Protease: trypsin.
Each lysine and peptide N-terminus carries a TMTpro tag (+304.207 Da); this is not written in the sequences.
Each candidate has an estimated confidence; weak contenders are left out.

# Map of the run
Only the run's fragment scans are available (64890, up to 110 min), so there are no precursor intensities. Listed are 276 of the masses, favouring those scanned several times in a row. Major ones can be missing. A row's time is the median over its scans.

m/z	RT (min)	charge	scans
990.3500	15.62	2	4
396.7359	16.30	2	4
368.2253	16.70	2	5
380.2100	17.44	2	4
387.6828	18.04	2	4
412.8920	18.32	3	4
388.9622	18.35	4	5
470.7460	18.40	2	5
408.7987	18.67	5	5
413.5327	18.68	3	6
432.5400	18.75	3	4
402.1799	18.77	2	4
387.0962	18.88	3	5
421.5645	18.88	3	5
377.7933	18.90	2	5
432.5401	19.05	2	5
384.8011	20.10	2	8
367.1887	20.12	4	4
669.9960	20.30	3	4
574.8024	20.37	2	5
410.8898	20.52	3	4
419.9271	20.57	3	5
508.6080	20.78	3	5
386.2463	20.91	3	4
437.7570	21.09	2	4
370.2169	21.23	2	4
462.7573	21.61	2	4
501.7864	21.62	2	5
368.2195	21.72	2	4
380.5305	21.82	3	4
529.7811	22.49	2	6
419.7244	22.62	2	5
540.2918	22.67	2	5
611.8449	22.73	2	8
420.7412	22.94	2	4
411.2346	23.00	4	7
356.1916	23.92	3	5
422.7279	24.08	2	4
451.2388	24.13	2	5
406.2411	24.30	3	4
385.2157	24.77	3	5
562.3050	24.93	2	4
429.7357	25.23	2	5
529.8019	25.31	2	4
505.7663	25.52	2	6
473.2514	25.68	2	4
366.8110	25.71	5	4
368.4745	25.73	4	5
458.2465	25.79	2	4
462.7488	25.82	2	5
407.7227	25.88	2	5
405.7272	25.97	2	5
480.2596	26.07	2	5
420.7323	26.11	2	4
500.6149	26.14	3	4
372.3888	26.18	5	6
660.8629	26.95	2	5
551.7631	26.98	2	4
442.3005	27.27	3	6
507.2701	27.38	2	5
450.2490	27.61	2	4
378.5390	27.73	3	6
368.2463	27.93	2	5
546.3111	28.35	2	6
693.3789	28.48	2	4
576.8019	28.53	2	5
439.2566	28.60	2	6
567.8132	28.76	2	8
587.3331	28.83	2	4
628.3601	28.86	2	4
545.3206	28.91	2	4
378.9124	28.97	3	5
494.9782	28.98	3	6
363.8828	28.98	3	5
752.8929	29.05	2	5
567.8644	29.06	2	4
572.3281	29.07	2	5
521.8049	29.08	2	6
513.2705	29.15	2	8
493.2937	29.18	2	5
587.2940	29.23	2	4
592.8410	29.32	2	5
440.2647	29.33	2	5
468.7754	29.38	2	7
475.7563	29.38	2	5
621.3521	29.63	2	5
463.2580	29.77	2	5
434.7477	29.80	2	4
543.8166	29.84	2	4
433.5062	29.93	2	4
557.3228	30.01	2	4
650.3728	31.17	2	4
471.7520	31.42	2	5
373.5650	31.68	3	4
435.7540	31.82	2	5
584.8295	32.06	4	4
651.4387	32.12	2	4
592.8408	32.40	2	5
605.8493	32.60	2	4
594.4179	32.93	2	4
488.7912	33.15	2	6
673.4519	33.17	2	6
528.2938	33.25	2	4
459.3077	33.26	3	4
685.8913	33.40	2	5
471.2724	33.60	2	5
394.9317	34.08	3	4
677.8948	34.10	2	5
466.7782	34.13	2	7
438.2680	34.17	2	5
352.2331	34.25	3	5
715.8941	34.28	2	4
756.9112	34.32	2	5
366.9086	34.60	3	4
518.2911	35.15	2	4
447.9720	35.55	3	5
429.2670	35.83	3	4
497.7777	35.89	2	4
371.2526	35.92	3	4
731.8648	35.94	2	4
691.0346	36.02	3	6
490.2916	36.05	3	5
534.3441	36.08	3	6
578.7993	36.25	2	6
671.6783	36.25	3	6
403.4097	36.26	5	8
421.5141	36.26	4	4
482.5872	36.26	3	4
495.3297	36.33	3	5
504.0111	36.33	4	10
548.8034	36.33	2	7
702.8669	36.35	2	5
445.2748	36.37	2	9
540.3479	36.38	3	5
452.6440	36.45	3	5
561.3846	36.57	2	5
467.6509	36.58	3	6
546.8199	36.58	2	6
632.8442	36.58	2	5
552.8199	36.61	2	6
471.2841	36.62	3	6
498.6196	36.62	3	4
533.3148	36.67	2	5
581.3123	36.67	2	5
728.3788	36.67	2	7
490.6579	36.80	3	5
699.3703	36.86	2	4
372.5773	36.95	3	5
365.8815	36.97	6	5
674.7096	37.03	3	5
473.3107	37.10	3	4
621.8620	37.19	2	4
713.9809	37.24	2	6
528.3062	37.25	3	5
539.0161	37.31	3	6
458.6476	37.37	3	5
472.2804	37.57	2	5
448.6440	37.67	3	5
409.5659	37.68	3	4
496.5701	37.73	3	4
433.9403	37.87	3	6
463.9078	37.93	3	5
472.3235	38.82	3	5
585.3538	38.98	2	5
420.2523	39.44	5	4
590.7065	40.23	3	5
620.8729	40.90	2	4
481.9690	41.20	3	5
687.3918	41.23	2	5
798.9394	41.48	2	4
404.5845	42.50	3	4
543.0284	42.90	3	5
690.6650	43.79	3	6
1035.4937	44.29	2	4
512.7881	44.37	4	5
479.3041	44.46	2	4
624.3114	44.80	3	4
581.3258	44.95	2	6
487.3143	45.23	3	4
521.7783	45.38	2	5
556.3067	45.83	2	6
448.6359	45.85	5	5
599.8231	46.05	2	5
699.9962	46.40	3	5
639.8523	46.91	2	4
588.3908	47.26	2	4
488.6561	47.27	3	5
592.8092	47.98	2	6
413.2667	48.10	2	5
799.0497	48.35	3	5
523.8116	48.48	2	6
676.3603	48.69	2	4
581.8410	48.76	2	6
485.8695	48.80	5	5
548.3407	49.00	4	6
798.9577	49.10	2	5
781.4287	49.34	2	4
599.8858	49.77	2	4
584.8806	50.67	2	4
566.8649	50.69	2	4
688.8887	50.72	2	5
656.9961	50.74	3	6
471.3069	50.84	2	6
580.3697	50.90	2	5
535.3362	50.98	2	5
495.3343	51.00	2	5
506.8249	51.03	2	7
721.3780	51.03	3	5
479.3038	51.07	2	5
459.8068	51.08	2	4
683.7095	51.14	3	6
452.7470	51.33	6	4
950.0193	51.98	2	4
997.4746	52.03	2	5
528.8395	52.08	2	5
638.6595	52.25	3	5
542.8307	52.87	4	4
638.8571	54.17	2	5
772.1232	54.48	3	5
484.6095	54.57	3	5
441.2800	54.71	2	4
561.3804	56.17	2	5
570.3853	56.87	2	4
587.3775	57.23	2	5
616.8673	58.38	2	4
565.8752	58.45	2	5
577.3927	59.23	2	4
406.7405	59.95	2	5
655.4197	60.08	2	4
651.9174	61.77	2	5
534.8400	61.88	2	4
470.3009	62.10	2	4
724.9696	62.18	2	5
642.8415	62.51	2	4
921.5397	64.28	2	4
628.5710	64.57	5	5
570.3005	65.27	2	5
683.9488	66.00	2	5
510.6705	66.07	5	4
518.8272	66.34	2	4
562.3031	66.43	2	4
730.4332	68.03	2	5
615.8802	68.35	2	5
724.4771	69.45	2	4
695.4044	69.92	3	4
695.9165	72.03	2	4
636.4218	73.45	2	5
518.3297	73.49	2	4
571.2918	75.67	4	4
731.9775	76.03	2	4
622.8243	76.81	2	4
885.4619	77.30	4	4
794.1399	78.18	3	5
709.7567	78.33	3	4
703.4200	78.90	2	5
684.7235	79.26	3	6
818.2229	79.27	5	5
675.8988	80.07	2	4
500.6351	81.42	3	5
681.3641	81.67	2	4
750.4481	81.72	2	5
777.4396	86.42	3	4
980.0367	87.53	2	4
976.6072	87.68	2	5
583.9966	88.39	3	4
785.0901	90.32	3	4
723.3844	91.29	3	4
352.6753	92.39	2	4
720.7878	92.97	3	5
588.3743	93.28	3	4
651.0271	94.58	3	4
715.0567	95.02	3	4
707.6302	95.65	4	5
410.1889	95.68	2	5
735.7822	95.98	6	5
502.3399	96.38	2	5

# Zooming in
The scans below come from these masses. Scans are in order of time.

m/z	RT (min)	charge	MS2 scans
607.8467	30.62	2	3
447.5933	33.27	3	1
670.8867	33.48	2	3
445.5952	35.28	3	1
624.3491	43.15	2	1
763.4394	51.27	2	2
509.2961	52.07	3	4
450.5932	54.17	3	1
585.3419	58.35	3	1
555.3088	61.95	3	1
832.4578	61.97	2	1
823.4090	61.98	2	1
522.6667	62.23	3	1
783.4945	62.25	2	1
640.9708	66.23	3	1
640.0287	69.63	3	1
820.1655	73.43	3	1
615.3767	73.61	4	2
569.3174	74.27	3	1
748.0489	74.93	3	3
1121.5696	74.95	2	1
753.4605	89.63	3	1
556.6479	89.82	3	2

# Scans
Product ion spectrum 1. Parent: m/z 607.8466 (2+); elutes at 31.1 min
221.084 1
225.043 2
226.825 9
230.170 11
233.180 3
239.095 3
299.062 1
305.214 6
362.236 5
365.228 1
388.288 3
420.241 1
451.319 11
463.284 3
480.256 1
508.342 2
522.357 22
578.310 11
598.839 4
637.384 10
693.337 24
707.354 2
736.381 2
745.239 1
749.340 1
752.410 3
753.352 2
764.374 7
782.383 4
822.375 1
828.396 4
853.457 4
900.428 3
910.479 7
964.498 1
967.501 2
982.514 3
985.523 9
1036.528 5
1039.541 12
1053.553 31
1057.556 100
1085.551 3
Ions assigned: none
Suggested sequence: no peptide assigned

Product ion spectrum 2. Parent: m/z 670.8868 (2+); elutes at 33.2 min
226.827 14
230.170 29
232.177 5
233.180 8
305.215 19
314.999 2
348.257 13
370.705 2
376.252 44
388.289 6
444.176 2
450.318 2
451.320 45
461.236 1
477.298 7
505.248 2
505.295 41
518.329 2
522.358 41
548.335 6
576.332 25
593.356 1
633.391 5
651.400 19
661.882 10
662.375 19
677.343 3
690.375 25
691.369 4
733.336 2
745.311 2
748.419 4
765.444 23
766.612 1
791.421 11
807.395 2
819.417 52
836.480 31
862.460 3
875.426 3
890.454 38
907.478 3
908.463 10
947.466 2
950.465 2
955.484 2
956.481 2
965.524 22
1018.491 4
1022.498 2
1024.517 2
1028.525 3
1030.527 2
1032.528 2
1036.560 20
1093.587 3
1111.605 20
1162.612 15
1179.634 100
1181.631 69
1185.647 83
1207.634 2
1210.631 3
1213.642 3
Ions assigned: 451.320 = y1 | 522.358 = y2 | 651.400 = y3 | 765.444 = y4 | 836.480 = y5 | 965.524 = y6 | 376.252 = b1 | 505.295 = b2 | 576.332 = b3 | 690.375 = b4 | 819.417 = b5 | 890.454 = b6 | 633.391 = y3-H2O | 748.419 = y4-NH3 | 348.257 = a1 | 477.298 = a2 | 548.335 = a3 | 791.421 = a5 | 862.460 = a6 | 661.882 = p-H2O^2 | 662.375 = p-NH3^2 | 444.176 = EANE internal | 305.215 = whole tag
Suggested sequence: AEANEAK
Match confidence: high, 99%
Other possibilities: none found

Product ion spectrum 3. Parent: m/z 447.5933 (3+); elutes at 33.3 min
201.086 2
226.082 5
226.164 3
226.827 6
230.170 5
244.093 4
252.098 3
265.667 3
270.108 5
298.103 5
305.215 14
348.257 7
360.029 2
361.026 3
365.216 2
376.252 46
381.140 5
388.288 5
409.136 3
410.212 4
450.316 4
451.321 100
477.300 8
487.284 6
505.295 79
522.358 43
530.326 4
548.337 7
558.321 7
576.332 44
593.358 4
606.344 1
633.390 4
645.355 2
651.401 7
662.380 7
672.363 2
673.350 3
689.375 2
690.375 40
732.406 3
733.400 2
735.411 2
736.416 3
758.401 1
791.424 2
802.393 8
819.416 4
The same neutral mass as scan 2, at another charge and at about the same time. The peaks in common include scan 2's b1, b2, b3, b4, b5, y1, y2 and y3.
Ions assigned: 451.321 = y1 | 226.164 = y1^2 | 522.358 = y2 | 651.401 = y3 | 376.252 = b1 | 505.295 = b2 | 576.332 = b3 | 690.375 = b4 | 819.416 = b5 | 633.390 = y3-H2O | 487.284 = b2-H2O | 558.321 = b3-H2O | 672.363 = b4-H2O | 673.350 = b4-NH3 | 802.393 = b5-NH3 | 348.257 = a1 | 477.300 = a2 | 548.337 = a3 | 662.380 = a4 | 791.424 = a5 | 201.086 = EA internal | 226.082 = NE-H2O internal | 244.093 = NE internal | 305.215 = whole tag
Suggested sequence: AEANEAK
Match confidence: fairly high, 95%
Other possibilities: none found

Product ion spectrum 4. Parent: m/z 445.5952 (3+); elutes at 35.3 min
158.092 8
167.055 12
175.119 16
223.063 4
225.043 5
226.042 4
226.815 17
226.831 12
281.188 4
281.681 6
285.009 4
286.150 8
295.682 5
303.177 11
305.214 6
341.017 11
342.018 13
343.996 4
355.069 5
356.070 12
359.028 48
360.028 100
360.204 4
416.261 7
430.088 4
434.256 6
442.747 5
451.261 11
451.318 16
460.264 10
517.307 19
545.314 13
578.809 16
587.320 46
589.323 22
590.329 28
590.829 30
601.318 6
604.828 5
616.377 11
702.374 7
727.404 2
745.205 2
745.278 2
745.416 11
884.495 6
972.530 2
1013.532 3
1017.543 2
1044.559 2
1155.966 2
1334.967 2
Ions assigned: 175.119 = y1 | 303.177 = y3 | 416.261 = y4 | 517.307 = y5 | 616.377 = y6 | 745.416 = y7 | 451.261 = y8^2 | 434.256 = b1 | 295.682 = b2^2 | 360.204 = b3^2 | 460.264 = b5^2 | 545.314 = b7^2 | 158.092 = y1-NH3 | 286.150 = y3-NH3 | 727.404 = y7-H2O | 884.495 = y8-NH3 | 442.747 = y8-NH3^2 | 702.374 = b3-NH3 | 305.214 = whole tag
Suggested sequence: EREVTIGAR
Match confidence: high, 99%
Other possibilities: none found

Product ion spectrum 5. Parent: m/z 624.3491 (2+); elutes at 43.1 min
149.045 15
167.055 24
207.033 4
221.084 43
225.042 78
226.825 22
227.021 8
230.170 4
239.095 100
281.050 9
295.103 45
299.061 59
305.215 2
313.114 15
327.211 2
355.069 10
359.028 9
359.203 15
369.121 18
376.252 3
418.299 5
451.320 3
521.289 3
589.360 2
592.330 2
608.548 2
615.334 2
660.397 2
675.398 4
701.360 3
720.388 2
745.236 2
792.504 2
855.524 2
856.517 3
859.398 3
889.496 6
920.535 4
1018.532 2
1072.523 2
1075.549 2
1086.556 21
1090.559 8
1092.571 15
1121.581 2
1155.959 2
Ions assigned: 359.203 = y3 | 701.360 = y6 | 418.299 = b1 | 675.398 = b3 | 889.496 = b5 | 615.334 = p-H2O^2 | 305.215 = whole tag
Suggested sequence: IEQVDSPR
Match confidence: fairly high, 90%
Other possibilities: none found

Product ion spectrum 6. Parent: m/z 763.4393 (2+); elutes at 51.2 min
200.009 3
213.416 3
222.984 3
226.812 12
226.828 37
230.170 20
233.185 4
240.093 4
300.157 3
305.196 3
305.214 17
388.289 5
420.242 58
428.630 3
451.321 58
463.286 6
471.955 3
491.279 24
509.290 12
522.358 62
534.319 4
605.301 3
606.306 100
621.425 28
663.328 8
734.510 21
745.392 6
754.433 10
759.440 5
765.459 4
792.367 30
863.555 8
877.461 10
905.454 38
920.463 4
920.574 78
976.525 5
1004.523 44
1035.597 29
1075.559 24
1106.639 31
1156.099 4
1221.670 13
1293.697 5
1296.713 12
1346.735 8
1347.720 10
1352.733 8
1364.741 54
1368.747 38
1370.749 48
Ions assigned: 451.321 = y1 | 522.358 = y2 | 621.425 = y3 | 734.510 = y4 | 863.555 = y5 | 920.574 = y6 | 1035.597 = y7 | 1106.639 = y8 | 420.242 = b1 | 491.279 = b2 | 606.306 = b3 | 663.328 = b4 | 792.367 = b5 | 905.454 = b6 | 1004.523 = b7 | 1075.559 = b8 | 463.286 = a2 | 877.461 = a6 | 976.525 = a7 | 754.433 = p-H2O^2 | 300.157 = GEL internal | 305.214 = whole tag
Suggested sequence: DAN(+0.98)GELVAK
Match confidence: high, 99%
Other possibilities: none found

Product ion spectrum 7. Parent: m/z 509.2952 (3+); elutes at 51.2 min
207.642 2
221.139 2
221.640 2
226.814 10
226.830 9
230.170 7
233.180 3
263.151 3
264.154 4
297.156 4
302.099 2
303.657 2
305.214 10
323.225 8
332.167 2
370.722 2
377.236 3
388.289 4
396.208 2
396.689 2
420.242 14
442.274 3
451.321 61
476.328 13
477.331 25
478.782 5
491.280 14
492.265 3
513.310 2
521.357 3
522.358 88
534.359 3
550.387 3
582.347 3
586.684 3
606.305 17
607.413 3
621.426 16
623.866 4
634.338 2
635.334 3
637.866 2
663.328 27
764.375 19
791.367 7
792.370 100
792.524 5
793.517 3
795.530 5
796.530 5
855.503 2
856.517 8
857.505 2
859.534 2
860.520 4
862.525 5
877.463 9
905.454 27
Same neutral mass as scan 6, at another charge and at about the same time. The peaks in common include that scan's b2, b3, b4, b5, b6, y1, y2 and y3.
Ions assigned: 451.321 = y1 | 522.358 = y2 | 621.426 = y3 | 420.242 = b1 | 491.280 = b2 | 606.305 = b3 | 663.328 = b4 | 792.370 = b5 | 905.454 = b6 | 635.334 = a4 | 764.375 = a5 | 877.463 = a6 | 302.099 = N(+0.98)GE internal | 305.214 = whole tag
Suggested sequence: DAN(+0.98)GELVAK
Match confidence: high, 99%
Other possibilities: none found

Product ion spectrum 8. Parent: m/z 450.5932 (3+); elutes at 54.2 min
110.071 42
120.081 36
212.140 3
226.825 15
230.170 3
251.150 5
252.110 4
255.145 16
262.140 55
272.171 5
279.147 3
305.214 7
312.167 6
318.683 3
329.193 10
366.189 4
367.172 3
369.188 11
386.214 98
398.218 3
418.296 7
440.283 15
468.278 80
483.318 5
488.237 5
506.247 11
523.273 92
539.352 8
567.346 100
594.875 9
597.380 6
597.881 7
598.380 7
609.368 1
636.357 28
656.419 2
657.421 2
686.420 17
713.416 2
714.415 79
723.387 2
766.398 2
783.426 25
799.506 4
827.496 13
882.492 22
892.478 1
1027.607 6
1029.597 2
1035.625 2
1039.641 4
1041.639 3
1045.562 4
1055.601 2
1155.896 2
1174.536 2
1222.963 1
Ions assigned: 272.171 = y2 | 329.193 = y3 | 386.214 = y4 | 523.273 = y5 | 262.140 = y5^2 | 636.357 = y6 | 318.683 = y6^2 | 783.426 = y7 | 882.492 = y8 | 468.278 = b1 | 567.346 = b2 | 714.415 = b3 | 827.496 = b4 | 255.145 = y2-NH3 | 312.167 = y3-NH3 | 369.188 = y4-NH3 | 506.247 = y5-NH3 | 766.398 = y7-NH3 | 440.283 = a1 | 539.352 = a2 | 686.420 = a3 | 799.506 = a4 | 251.150 = IH internal | 252.110 = HGG internal | 398.218 = FIH internal | 110.071 = imm(H) | 120.081 = imm(F) | 305.214 = whole tag
Suggested sequence: YVFIHGGPR
Match confidence: high, 99%
Other possibilities: none found

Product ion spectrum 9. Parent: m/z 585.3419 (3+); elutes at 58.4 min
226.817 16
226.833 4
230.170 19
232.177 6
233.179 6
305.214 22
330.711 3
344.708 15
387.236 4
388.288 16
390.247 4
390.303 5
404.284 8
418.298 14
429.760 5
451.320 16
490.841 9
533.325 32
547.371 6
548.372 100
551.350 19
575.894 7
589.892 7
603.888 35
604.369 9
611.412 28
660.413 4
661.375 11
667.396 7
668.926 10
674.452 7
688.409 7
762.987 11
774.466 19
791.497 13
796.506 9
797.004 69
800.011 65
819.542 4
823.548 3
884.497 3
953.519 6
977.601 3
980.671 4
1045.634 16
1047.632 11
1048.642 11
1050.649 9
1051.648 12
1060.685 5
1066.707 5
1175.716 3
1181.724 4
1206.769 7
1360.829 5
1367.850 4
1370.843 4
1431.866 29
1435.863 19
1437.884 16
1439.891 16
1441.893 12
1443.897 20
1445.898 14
Ions assigned: 451.320 = y1 | 667.396 = y3 | 953.519 = y6 | 404.284 = b1 | 551.350 = b2 | 688.409 = b3 | 344.708 = b3^2 | 429.760 = b5^2 | 660.413 = a3 | 305.214 = whole tag
Suggested sequence: VFHLGQTSEK
Match confidence: fairly high, 90%
Other possibilities: none found

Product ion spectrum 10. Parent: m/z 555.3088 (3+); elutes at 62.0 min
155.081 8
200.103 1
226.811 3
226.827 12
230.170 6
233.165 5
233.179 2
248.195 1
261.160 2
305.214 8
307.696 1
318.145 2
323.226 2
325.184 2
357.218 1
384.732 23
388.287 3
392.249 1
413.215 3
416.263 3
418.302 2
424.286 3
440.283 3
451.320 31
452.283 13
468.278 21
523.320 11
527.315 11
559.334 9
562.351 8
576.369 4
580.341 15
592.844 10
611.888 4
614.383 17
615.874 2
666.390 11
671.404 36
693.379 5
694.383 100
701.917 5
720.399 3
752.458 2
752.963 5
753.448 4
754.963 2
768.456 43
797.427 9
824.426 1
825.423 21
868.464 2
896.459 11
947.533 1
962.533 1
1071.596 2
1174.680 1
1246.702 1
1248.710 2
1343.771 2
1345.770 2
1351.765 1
Ions assigned: 451.320 = y1 | 614.383 = y2 | 307.696 = y2^2 | 671.404 = y3 | 768.456 = y4 | 384.732 = y4^2 | 452.283 = b1 | 523.320 = b2 | 580.341 = b3 | 694.383 = b4 | 825.423 = b5 | 896.459 = b6 | 424.286 = a1 | 666.390 = a4 | 797.427 = a5 | 868.464 = a6 | 155.081 = PG internal | 318.145 = PGY internal | 305.214 = whole tag
Suggested sequence: FAGNMAPGYK
Match confidence: high, 99%
Other possibilities: none found

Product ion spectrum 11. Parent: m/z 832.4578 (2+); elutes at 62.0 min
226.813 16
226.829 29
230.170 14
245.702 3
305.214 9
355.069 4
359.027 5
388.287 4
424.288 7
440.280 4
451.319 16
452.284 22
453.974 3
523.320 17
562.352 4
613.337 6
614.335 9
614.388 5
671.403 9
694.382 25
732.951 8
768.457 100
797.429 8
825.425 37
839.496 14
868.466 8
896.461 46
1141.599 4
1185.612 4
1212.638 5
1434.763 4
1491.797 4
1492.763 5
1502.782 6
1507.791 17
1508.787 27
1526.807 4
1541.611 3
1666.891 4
Same neutral mass as scan 10, in a different charge state and at about the same time. The peaks in common include that scan's b2, b4, b5, b6, y1, y2, y3 and y4.
Ions assigned: 451.319 = y1 | 614.388 = y2 | 671.403 = y3 | 768.457 = y4 | 839.496 = y5 | 1141.599 = y8 | 1212.638 = y9 | 452.284 = b1 | 523.320 = b2 | 694.382 = b4 | 825.425 = b5 | 896.461 = b6 | 424.288 = a1 | 797.429 = a5 | 868.466 = a6 | 305.214 = whole tag
Suggested sequence: FAGNMAPGYK
Match confidence: high, 99%
Other possibilities: none found

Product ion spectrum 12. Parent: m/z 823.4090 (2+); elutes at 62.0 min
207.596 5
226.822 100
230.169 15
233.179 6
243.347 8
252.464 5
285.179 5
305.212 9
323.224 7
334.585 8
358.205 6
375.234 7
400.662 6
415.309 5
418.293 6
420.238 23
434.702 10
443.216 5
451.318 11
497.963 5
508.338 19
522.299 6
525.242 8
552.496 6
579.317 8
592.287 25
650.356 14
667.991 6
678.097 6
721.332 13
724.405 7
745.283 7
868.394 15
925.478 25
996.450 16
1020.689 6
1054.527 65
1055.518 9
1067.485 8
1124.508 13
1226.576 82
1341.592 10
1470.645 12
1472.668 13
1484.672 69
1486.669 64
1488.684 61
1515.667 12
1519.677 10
Ions assigned: 375.234 = y3 | 522.299 = y4 | 579.317 = y5 | 650.356 = y6 | 925.478 = y8 | 1054.527 = y9 | 1226.576 = y11 | 420.238 = b1 | 592.287 = b3 | 721.332 = b4 | 868.394 = b5 | 996.450 = b6 | 1067.485 = b7 | 1124.508 = b8 | 358.205 = y3-NH3 | 305.212 = whole tag
Suggested sequence: DGDEFQAGFTVR
Match confidence: high, 99%
Other possibilities: none found

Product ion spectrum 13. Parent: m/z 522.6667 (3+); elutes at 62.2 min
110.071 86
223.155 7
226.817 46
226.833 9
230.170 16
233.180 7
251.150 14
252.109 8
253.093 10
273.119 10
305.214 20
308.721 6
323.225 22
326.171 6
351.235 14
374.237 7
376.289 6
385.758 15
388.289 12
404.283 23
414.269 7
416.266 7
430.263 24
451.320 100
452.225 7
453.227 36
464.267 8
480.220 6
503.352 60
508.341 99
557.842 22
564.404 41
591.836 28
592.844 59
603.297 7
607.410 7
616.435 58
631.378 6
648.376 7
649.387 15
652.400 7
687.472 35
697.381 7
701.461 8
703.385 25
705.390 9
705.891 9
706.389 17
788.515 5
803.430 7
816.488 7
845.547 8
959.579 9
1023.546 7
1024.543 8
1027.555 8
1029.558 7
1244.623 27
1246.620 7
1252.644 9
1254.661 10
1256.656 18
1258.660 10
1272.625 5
Ions assigned: 451.320 = y1 | 508.341 = y2 | 607.410 = y3 | 404.283 = b1 | 503.352 = b2 | 616.435 = b3 | 687.472 = b4 | 788.515 = b5 | 845.547 = b6 | 959.579 = b7 | 376.289 = a1 | 273.119 = TGN internal | 305.214 = whole tag
Suggested sequence: VVLATGNVGK
Match confidence: high, 99%
Other possibilities: none found

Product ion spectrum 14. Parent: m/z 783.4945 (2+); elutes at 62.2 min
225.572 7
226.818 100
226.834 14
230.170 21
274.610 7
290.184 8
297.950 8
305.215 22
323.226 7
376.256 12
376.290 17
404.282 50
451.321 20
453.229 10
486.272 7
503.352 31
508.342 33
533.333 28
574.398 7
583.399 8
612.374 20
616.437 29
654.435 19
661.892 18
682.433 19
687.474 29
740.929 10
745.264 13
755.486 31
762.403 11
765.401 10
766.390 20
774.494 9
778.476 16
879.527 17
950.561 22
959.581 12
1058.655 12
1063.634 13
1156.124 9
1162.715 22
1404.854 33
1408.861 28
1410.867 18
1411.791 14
The same neutral mass as scan 13, at another charge and at about the same time. Recurring here: scan 13's b1, b2, b3, b4, b7, y1 and y2.
Ions assigned: 451.321 = y1 | 508.342 = y2 | 778.476 = y5 | 879.527 = y6 | 950.561 = y7 | 1162.715 = y9 | 404.282 = b1 | 503.352 = b2 | 616.437 = b3 | 687.474 = b4 | 959.581 = b7 | 1058.655 = b8 | 376.290 = a1 | 774.494 = p-H2O^2 | 305.215 = whole tag
Suggested sequence: VVLATGNVGK
Match confidence: high, 99%
Other possibilities: none found

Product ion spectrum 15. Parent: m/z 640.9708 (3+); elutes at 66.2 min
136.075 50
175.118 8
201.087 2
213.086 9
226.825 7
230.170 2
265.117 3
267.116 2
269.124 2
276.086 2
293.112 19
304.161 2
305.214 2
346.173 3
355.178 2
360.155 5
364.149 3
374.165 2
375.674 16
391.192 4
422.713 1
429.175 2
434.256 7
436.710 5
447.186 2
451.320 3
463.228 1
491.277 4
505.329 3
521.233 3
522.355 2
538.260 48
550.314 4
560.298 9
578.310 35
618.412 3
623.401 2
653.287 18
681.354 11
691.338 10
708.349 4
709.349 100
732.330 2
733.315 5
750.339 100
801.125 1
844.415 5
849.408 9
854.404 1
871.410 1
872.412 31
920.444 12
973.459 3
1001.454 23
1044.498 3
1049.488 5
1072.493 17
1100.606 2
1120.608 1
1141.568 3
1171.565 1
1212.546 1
Ions assigned: 175.118 = y1 | 304.161 = y2 | 391.192 = y3 | 538.260 = y4 | 653.287 = y5 | 750.339 = y6 | 375.674 = y6^2 | 849.408 = y7 | 920.444 = y8 | 1049.488 = y9 | 1212.546 = y10 | 434.256 = b1 | 491.277 = b2 | 578.310 = b3 | 709.349 = b4 | 872.412 = b5 | 1001.454 = b6 | 1072.493 = b7 | 1171.565 = b8 | 374.165 = y3-NH3 | 521.233 = y4-NH3 | 732.330 = y6-H2O | 733.315 = y6-NH3 | 560.298 = b3-H2O | 691.338 = b4-H2O | 854.404 = b5-H2O | 550.314 = a3 | 681.354 = a4 | 844.415 = a5 | 973.459 = a6 | 1044.498 = a7 | 201.087 = EA internal | 213.086 = PD internal | 265.117 = YE-CO internal | 293.112 = YE internal | 360.155 = PDF internal | 364.149 = YEA internal | 447.186 = PDFS internal | 136.075 = imm(Y) | 305.214 = whole tag
Suggested sequence: EGSMYEAVPDFSER
Match confidence: high, 99%
Other possibilities: none found

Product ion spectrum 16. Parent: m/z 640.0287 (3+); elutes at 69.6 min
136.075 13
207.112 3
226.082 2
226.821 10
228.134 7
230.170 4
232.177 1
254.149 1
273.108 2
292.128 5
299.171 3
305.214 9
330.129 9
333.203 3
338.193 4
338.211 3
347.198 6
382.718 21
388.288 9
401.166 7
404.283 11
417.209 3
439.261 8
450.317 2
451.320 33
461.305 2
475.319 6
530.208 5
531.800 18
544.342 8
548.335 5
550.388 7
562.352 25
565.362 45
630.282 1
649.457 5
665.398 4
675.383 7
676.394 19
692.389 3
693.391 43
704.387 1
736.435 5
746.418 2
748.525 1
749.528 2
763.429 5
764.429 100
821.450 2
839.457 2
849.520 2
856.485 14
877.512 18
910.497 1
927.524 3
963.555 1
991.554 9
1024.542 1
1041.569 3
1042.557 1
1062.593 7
Ions assigned: 451.320 = y1 | 565.362 = y2 | 856.485 = y4 | 927.524 = y5 | 1041.569 = y6 | 404.283 = b1 | 475.319 = b2 | 562.352 = b3 | 693.391 = b4 | 764.429 = b5 | 877.512 = b6 | 991.554 = b7 | 1062.593 = b8 | 548.335 = y2-NH3 | 676.394 = y3-NH3 | 839.457 = y4-NH3 | 910.497 = y5-NH3 | 1024.542 = y6-NH3 | 544.342 = b3-H2O | 675.383 = b4-H2O | 746.418 = b5-H2O | 665.398 = a4 | 736.435 = a5 | 849.520 = a6 | 963.555 = a7 | 228.134 = IN internal | 292.128 = YQ internal | 299.171 = AIN internal | 136.075 = imm(Y) | 305.214 = whole tag
Suggested sequence: VASMAINAYQNK
Match confidence: high, 99%
Other possibilities: none found

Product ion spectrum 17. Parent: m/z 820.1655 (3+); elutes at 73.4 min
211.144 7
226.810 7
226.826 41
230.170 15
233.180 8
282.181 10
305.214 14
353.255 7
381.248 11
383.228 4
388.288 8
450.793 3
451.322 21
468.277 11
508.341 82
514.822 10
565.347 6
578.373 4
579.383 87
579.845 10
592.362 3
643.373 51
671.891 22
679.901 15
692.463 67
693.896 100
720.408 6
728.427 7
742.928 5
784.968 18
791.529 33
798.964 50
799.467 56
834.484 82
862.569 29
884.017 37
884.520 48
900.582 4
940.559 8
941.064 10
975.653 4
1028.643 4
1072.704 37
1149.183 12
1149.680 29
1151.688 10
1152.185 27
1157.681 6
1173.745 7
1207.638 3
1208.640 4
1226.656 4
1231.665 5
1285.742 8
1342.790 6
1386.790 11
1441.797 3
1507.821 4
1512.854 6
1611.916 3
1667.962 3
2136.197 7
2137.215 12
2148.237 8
Ions assigned: 451.322 = y1 | 508.341 = y2 | 579.383 = y3 | 692.463 = y4 | 791.529 = y5 | 862.569 = y6 | 975.653 = y7 | 1072.704 = y8 | 1173.745 = y9 | 468.277 = b1 | 900.582 = b2 | 450.793 = b2^2 | 1028.643 = b3 | 514.822 = b3^2 | 1157.681 = b4 | 1285.742 = b5 | 643.373 = b5^2 | 1386.790 = b6 | 693.896 = b6^2 | 798.964 = b8^2 | 1667.962 = b9 | 834.484 = b9^2 | 884.017 = b10^2 | 940.559 = b11^2 | 578.373 = y9-H2O^2 | 211.144 = PL internal | 282.181 = PLA internal | 381.248 = PLAV internal | 383.228 = TPLA internal | 305.214 = whole tag | 799.467 = b8^2 13C | 884.520 = b10^2 13C | 941.064 = b11^2 13C
Suggested sequence: YKQEQTPLAVIAGK
Match confidence: high, 99%
Other possibilities: none found

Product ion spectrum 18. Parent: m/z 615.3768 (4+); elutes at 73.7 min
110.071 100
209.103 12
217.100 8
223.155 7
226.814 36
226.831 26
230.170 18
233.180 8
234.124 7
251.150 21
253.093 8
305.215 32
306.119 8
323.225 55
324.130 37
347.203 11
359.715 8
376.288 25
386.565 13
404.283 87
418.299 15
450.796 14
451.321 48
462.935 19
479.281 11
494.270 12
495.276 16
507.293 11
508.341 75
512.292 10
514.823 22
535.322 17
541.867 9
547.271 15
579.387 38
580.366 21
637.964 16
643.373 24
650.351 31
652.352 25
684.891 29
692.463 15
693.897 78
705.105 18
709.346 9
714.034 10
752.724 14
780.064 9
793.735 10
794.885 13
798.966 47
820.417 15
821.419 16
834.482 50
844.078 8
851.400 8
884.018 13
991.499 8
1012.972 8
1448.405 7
Same neutral mass as scan 17, in a different charge state and at about the same time. Shared peaks include scan 17's b5^2, b6^2, b8^2, b9^2, b10^2, y1, y2 and y4.
Ions assigned: 451.321 = y1 | 508.341 = y2 | 692.463 = y4 | 450.796 = b2^2 | 514.823 = b3^2 | 643.373 = b5^2 | 693.897 = b6^2 | 798.966 = b8^2 | 834.482 = b9^2 | 884.018 = b10^2 | 684.891 = b6-H2O^2 | 305.215 = whole tag
Suggested sequence: YKQEQTPLAVIAGK
Match confidence: high, 99%
Other possibilities: none found

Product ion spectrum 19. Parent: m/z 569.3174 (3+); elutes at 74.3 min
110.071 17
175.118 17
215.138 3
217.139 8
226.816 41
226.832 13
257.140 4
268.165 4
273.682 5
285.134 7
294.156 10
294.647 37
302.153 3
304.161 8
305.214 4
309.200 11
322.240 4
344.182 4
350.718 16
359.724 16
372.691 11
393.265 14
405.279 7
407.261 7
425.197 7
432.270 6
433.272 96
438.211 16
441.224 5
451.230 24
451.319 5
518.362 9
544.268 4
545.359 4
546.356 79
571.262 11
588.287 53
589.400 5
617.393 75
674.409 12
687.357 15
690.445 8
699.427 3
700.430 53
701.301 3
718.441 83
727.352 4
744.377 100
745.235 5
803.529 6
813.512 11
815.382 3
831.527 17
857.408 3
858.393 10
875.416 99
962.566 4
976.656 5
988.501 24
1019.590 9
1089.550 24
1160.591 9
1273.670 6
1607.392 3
Ions assigned: 175.118 = y1 | 304.161 = y2 | 451.230 = y3 | 588.287 = y4 | 294.647 = y4^2 | 687.357 = y5 | 344.182 = y5^2 | 744.377 = y6 | 372.691 = y6^2 | 875.416 = y7 | 438.211 = y7^2 | 988.501 = y8 | 1089.550 = y9 | 1160.591 = y10 | 1273.670 = y11 | 433.272 = b1 | 546.356 = b2 | 617.393 = b3 | 718.441 = b4 | 831.527 = b5 | 962.566 = b6 | 1019.590 = b7 | 571.262 = y4-NH3 | 727.352 = y6-NH3 | 857.408 = y7-H2O | 858.393 = y7-NH3 | 700.430 = b4-H2O | 813.512 = b5-H2O | 405.279 = a1 | 518.362 = a2 | 589.400 = a3 | 690.445 = a4 | 803.529 = a5 | 215.138 = TI internal | 257.140 = HF-CO internal | 285.134 = HF internal | 294.156 = GVH internal | 302.153 = IMG internal | 425.197 = MGVH internal | 441.224 = GVHF internal | 110.071 = imm(H) | 305.214 = whole tag
Suggested sequence: QLATIMGVHFER
Match confidence: high, 99%
Other possibilities: none found

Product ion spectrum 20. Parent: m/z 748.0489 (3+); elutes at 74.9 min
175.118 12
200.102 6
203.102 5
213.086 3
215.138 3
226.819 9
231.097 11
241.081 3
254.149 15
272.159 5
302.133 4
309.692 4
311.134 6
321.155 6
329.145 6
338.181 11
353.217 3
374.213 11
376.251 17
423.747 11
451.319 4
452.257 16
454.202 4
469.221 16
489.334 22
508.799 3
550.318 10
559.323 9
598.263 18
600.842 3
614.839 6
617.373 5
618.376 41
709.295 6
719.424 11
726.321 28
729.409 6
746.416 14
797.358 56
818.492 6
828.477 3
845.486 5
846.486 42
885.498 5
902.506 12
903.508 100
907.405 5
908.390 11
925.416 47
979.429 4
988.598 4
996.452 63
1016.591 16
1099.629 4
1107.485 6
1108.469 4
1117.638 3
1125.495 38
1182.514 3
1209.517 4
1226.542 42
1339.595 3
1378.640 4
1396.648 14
Ions assigned: 175.118 = y1 | 338.181 = y2 | 469.221 = y3 | 598.263 = y4 | 726.321 = y5 | 797.358 = y6 | 925.416 = y7 | 996.452 = y8 | 1125.495 = y9 | 1226.542 = y10 | 1396.648 = y12 | 376.251 = b1 | 489.334 = b2 | 618.376 = b3 | 846.486 = b5 | 903.508 = b6 | 1016.591 = b7 | 1117.638 = b8 | 321.155 = y2-NH3 | 709.295 = y5-NH3 | 907.405 = y7-H2O | 908.390 = y7-NH3 | 454.202 = y7-H2O^2 | 979.429 = y8-NH3 | 1107.485 = y9-H2O | 1108.469 = y9-NH3 | 1209.517 = y10-NH3 | 1378.640 = y12-H2O | 729.409 = b4-H2O | 828.477 = b5-H2O | 885.498 = b6-H2O | 1099.629 = b8-H2O | 818.492 = a5 | 988.598 = a7 | 200.102 = AQ internal | 203.102 = TE-CO internal | 213.086 = TE-H2O internal | 215.138 = LT internal | 231.097 = TE internal | 254.149 = GLT-H2O internal | 272.159 = GLT internal | 302.133 = TEA internal | 311.134 = EAQ-H2O internal | 329.145 = EAQ internal
Suggested sequence: ALEEVGLTEAQAQEMYR
Match confidence: high, 99%
Other possibilities: none found

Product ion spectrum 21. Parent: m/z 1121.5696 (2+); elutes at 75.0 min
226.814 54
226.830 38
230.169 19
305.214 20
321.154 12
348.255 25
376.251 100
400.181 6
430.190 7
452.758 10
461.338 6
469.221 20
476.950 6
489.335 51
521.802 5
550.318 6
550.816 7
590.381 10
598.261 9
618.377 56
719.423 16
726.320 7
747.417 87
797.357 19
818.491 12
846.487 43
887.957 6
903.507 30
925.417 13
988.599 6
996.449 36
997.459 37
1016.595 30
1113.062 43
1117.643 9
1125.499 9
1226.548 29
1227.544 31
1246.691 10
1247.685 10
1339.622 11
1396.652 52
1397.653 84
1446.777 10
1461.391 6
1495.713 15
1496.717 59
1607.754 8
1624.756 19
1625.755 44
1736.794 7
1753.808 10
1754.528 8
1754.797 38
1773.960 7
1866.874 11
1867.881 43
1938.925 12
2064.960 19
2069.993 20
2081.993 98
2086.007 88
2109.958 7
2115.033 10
Same neutral mass as scan 20, in a different charge state and at about the same time. Recurring here: that scan's y4, y5, y6, y7, y8, y9, y10 and y12.
Ions assigned: 469.221 = y3 | 598.261 = y4 | 726.320 = y5 | 797.357 = y6 | 925.417 = y7 | 996.449 = y8 | 1125.499 = y9 | 1226.548 = y10 | 1339.622 = y11 | 1396.652 = y12 | 1495.713 = y13 | 1624.756 = y14 | 1753.808 = y15 | 1866.874 = y16 | 376.251 = b1 | 489.335 = b2 | 618.377 = b3 | 747.417 = b4 | 846.487 = b5 | 903.507 = b6 | 1016.595 = b7 | 1117.643 = b8 | 1246.691 = b9 | 321.154 = y2-NH3 | 1607.754 = y14-NH3 | 1736.794 = y15-NH3 | 348.255 = a1 | 461.338 = a2 | 590.381 = a3 | 719.423 = a4 | 818.491 = a5 | 988.599 = a7 | 1113.062 = p-NH3^2 | 400.181 = EAQA internal | 430.190 = TEAQ internal | 305.214 = whole tag | 997.459 = y8 13C | 1227.544 = y10 13C | 1247.685 = b9 13C | 1397.653 = y12 13C
Suggested sequence: ALEEVGLTEAQAQEMYR
Match confidence: high, 99%
Other possibilities: none found

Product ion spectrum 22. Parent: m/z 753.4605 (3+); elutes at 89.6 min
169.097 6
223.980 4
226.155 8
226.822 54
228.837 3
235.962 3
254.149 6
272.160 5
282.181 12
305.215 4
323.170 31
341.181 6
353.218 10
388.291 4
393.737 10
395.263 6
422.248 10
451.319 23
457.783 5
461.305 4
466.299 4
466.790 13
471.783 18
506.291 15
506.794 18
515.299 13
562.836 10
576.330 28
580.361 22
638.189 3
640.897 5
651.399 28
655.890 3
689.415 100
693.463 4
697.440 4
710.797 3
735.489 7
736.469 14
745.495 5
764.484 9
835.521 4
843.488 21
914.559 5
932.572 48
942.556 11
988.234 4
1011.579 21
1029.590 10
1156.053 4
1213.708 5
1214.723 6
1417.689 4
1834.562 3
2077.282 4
Ions assigned: 451.319 = y1 | 580.361 = y2 | 651.399 = y3 | 764.484 = y4 | 835.521 = y5 | 932.572 = y6 | 466.790 = y6^2 | 461.305 = b2 | 576.330 = b3 | 689.415 = b4 | 843.488 = b6 | 942.556 = b7 | 1029.590 = b8 | 1213.708 = b10 | 914.559 = y6-H2O | 457.783 = y6-H2O^2 | 1011.579 = b8-H2O | 169.097 = PA internal | 254.149 = PGV internal | 272.160 = SIA internal | 282.181 = ALP internal | 341.181 = PGVS internal | 353.218 = ALPA internal | 395.263 = IALP internal | 305.215 = whole tag
Suggested sequence: GVN(+0.98)LPGVSIALPALAEK
Match confidence: high, 99%
Other possibilities: none found

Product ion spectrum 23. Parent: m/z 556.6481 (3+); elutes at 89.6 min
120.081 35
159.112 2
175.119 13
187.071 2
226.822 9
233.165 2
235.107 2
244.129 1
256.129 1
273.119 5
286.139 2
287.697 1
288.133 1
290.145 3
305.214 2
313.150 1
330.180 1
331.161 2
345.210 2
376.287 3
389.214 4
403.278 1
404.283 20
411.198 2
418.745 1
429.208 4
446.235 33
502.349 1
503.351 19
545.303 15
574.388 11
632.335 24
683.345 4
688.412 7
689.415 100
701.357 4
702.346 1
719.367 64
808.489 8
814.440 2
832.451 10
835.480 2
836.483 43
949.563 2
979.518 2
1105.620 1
Ions assigned: 175.119 = y1 | 290.145 = y2 | 389.214 = y3 | 446.235 = y4 | 545.303 = y5 | 632.335 = y6 | 719.367 = y7 | 832.451 = y8 | 979.518 = y9 | 404.283 = b1 | 503.351 = b2 | 574.388 = b3 | 689.415 = b4 | 836.483 = b5 | 949.563 = b6 | 273.119 = y2-NH3 | 429.208 = y4-NH3 | 701.357 = y7-H2O | 702.346 = y7-NH3 | 814.440 = y8-H2O | 1105.620 = b8-H2O | 376.287 = a1 | 808.489 = a5 | 187.071 = AD internal | 244.129 = SVG internal | 286.139 = VAD internal | 331.161 = SSVG internal | 120.081 = imm(F) | 305.214 = whole tag
Suggested sequence: VVADFLSSVGVDR
Match confidence: high, 99%
Other possibilities: none found

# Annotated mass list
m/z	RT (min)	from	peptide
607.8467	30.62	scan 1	not assigned
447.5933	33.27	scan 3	AEANEAK
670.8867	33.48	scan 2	AEANEAK
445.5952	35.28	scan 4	EREVTIGAR
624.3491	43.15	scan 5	IEQVDSPR
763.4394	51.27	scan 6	DAN(+0.98)GELVAK
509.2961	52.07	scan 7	DAN(+0.98)GELVAK
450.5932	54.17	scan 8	YVFIHGGPR
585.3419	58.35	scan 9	VFHLGQTSEK
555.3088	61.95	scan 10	FAGNMAPGYK
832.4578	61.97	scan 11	FAGNMAPGYK
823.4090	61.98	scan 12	DGDEFQAGFTVR
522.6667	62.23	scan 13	VVLATGNVGK
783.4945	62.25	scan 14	VVLATGNVGK
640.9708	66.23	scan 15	EGSMYEAVPDFSER
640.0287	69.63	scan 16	VASMAINAYQNK
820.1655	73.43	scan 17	YKQEQTPLAVIAGK
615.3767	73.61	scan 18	YKQEQTPLAVIAGK
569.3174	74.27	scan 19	QLATIMGVHFER
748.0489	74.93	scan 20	ALEEVGLTEAQAQEMYR
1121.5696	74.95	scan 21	ALEEVGLTEAQAQEMYR
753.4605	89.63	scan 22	GVN(+0.98)LPGVSIALPALAEK
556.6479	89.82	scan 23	VVADFLSSVGVDR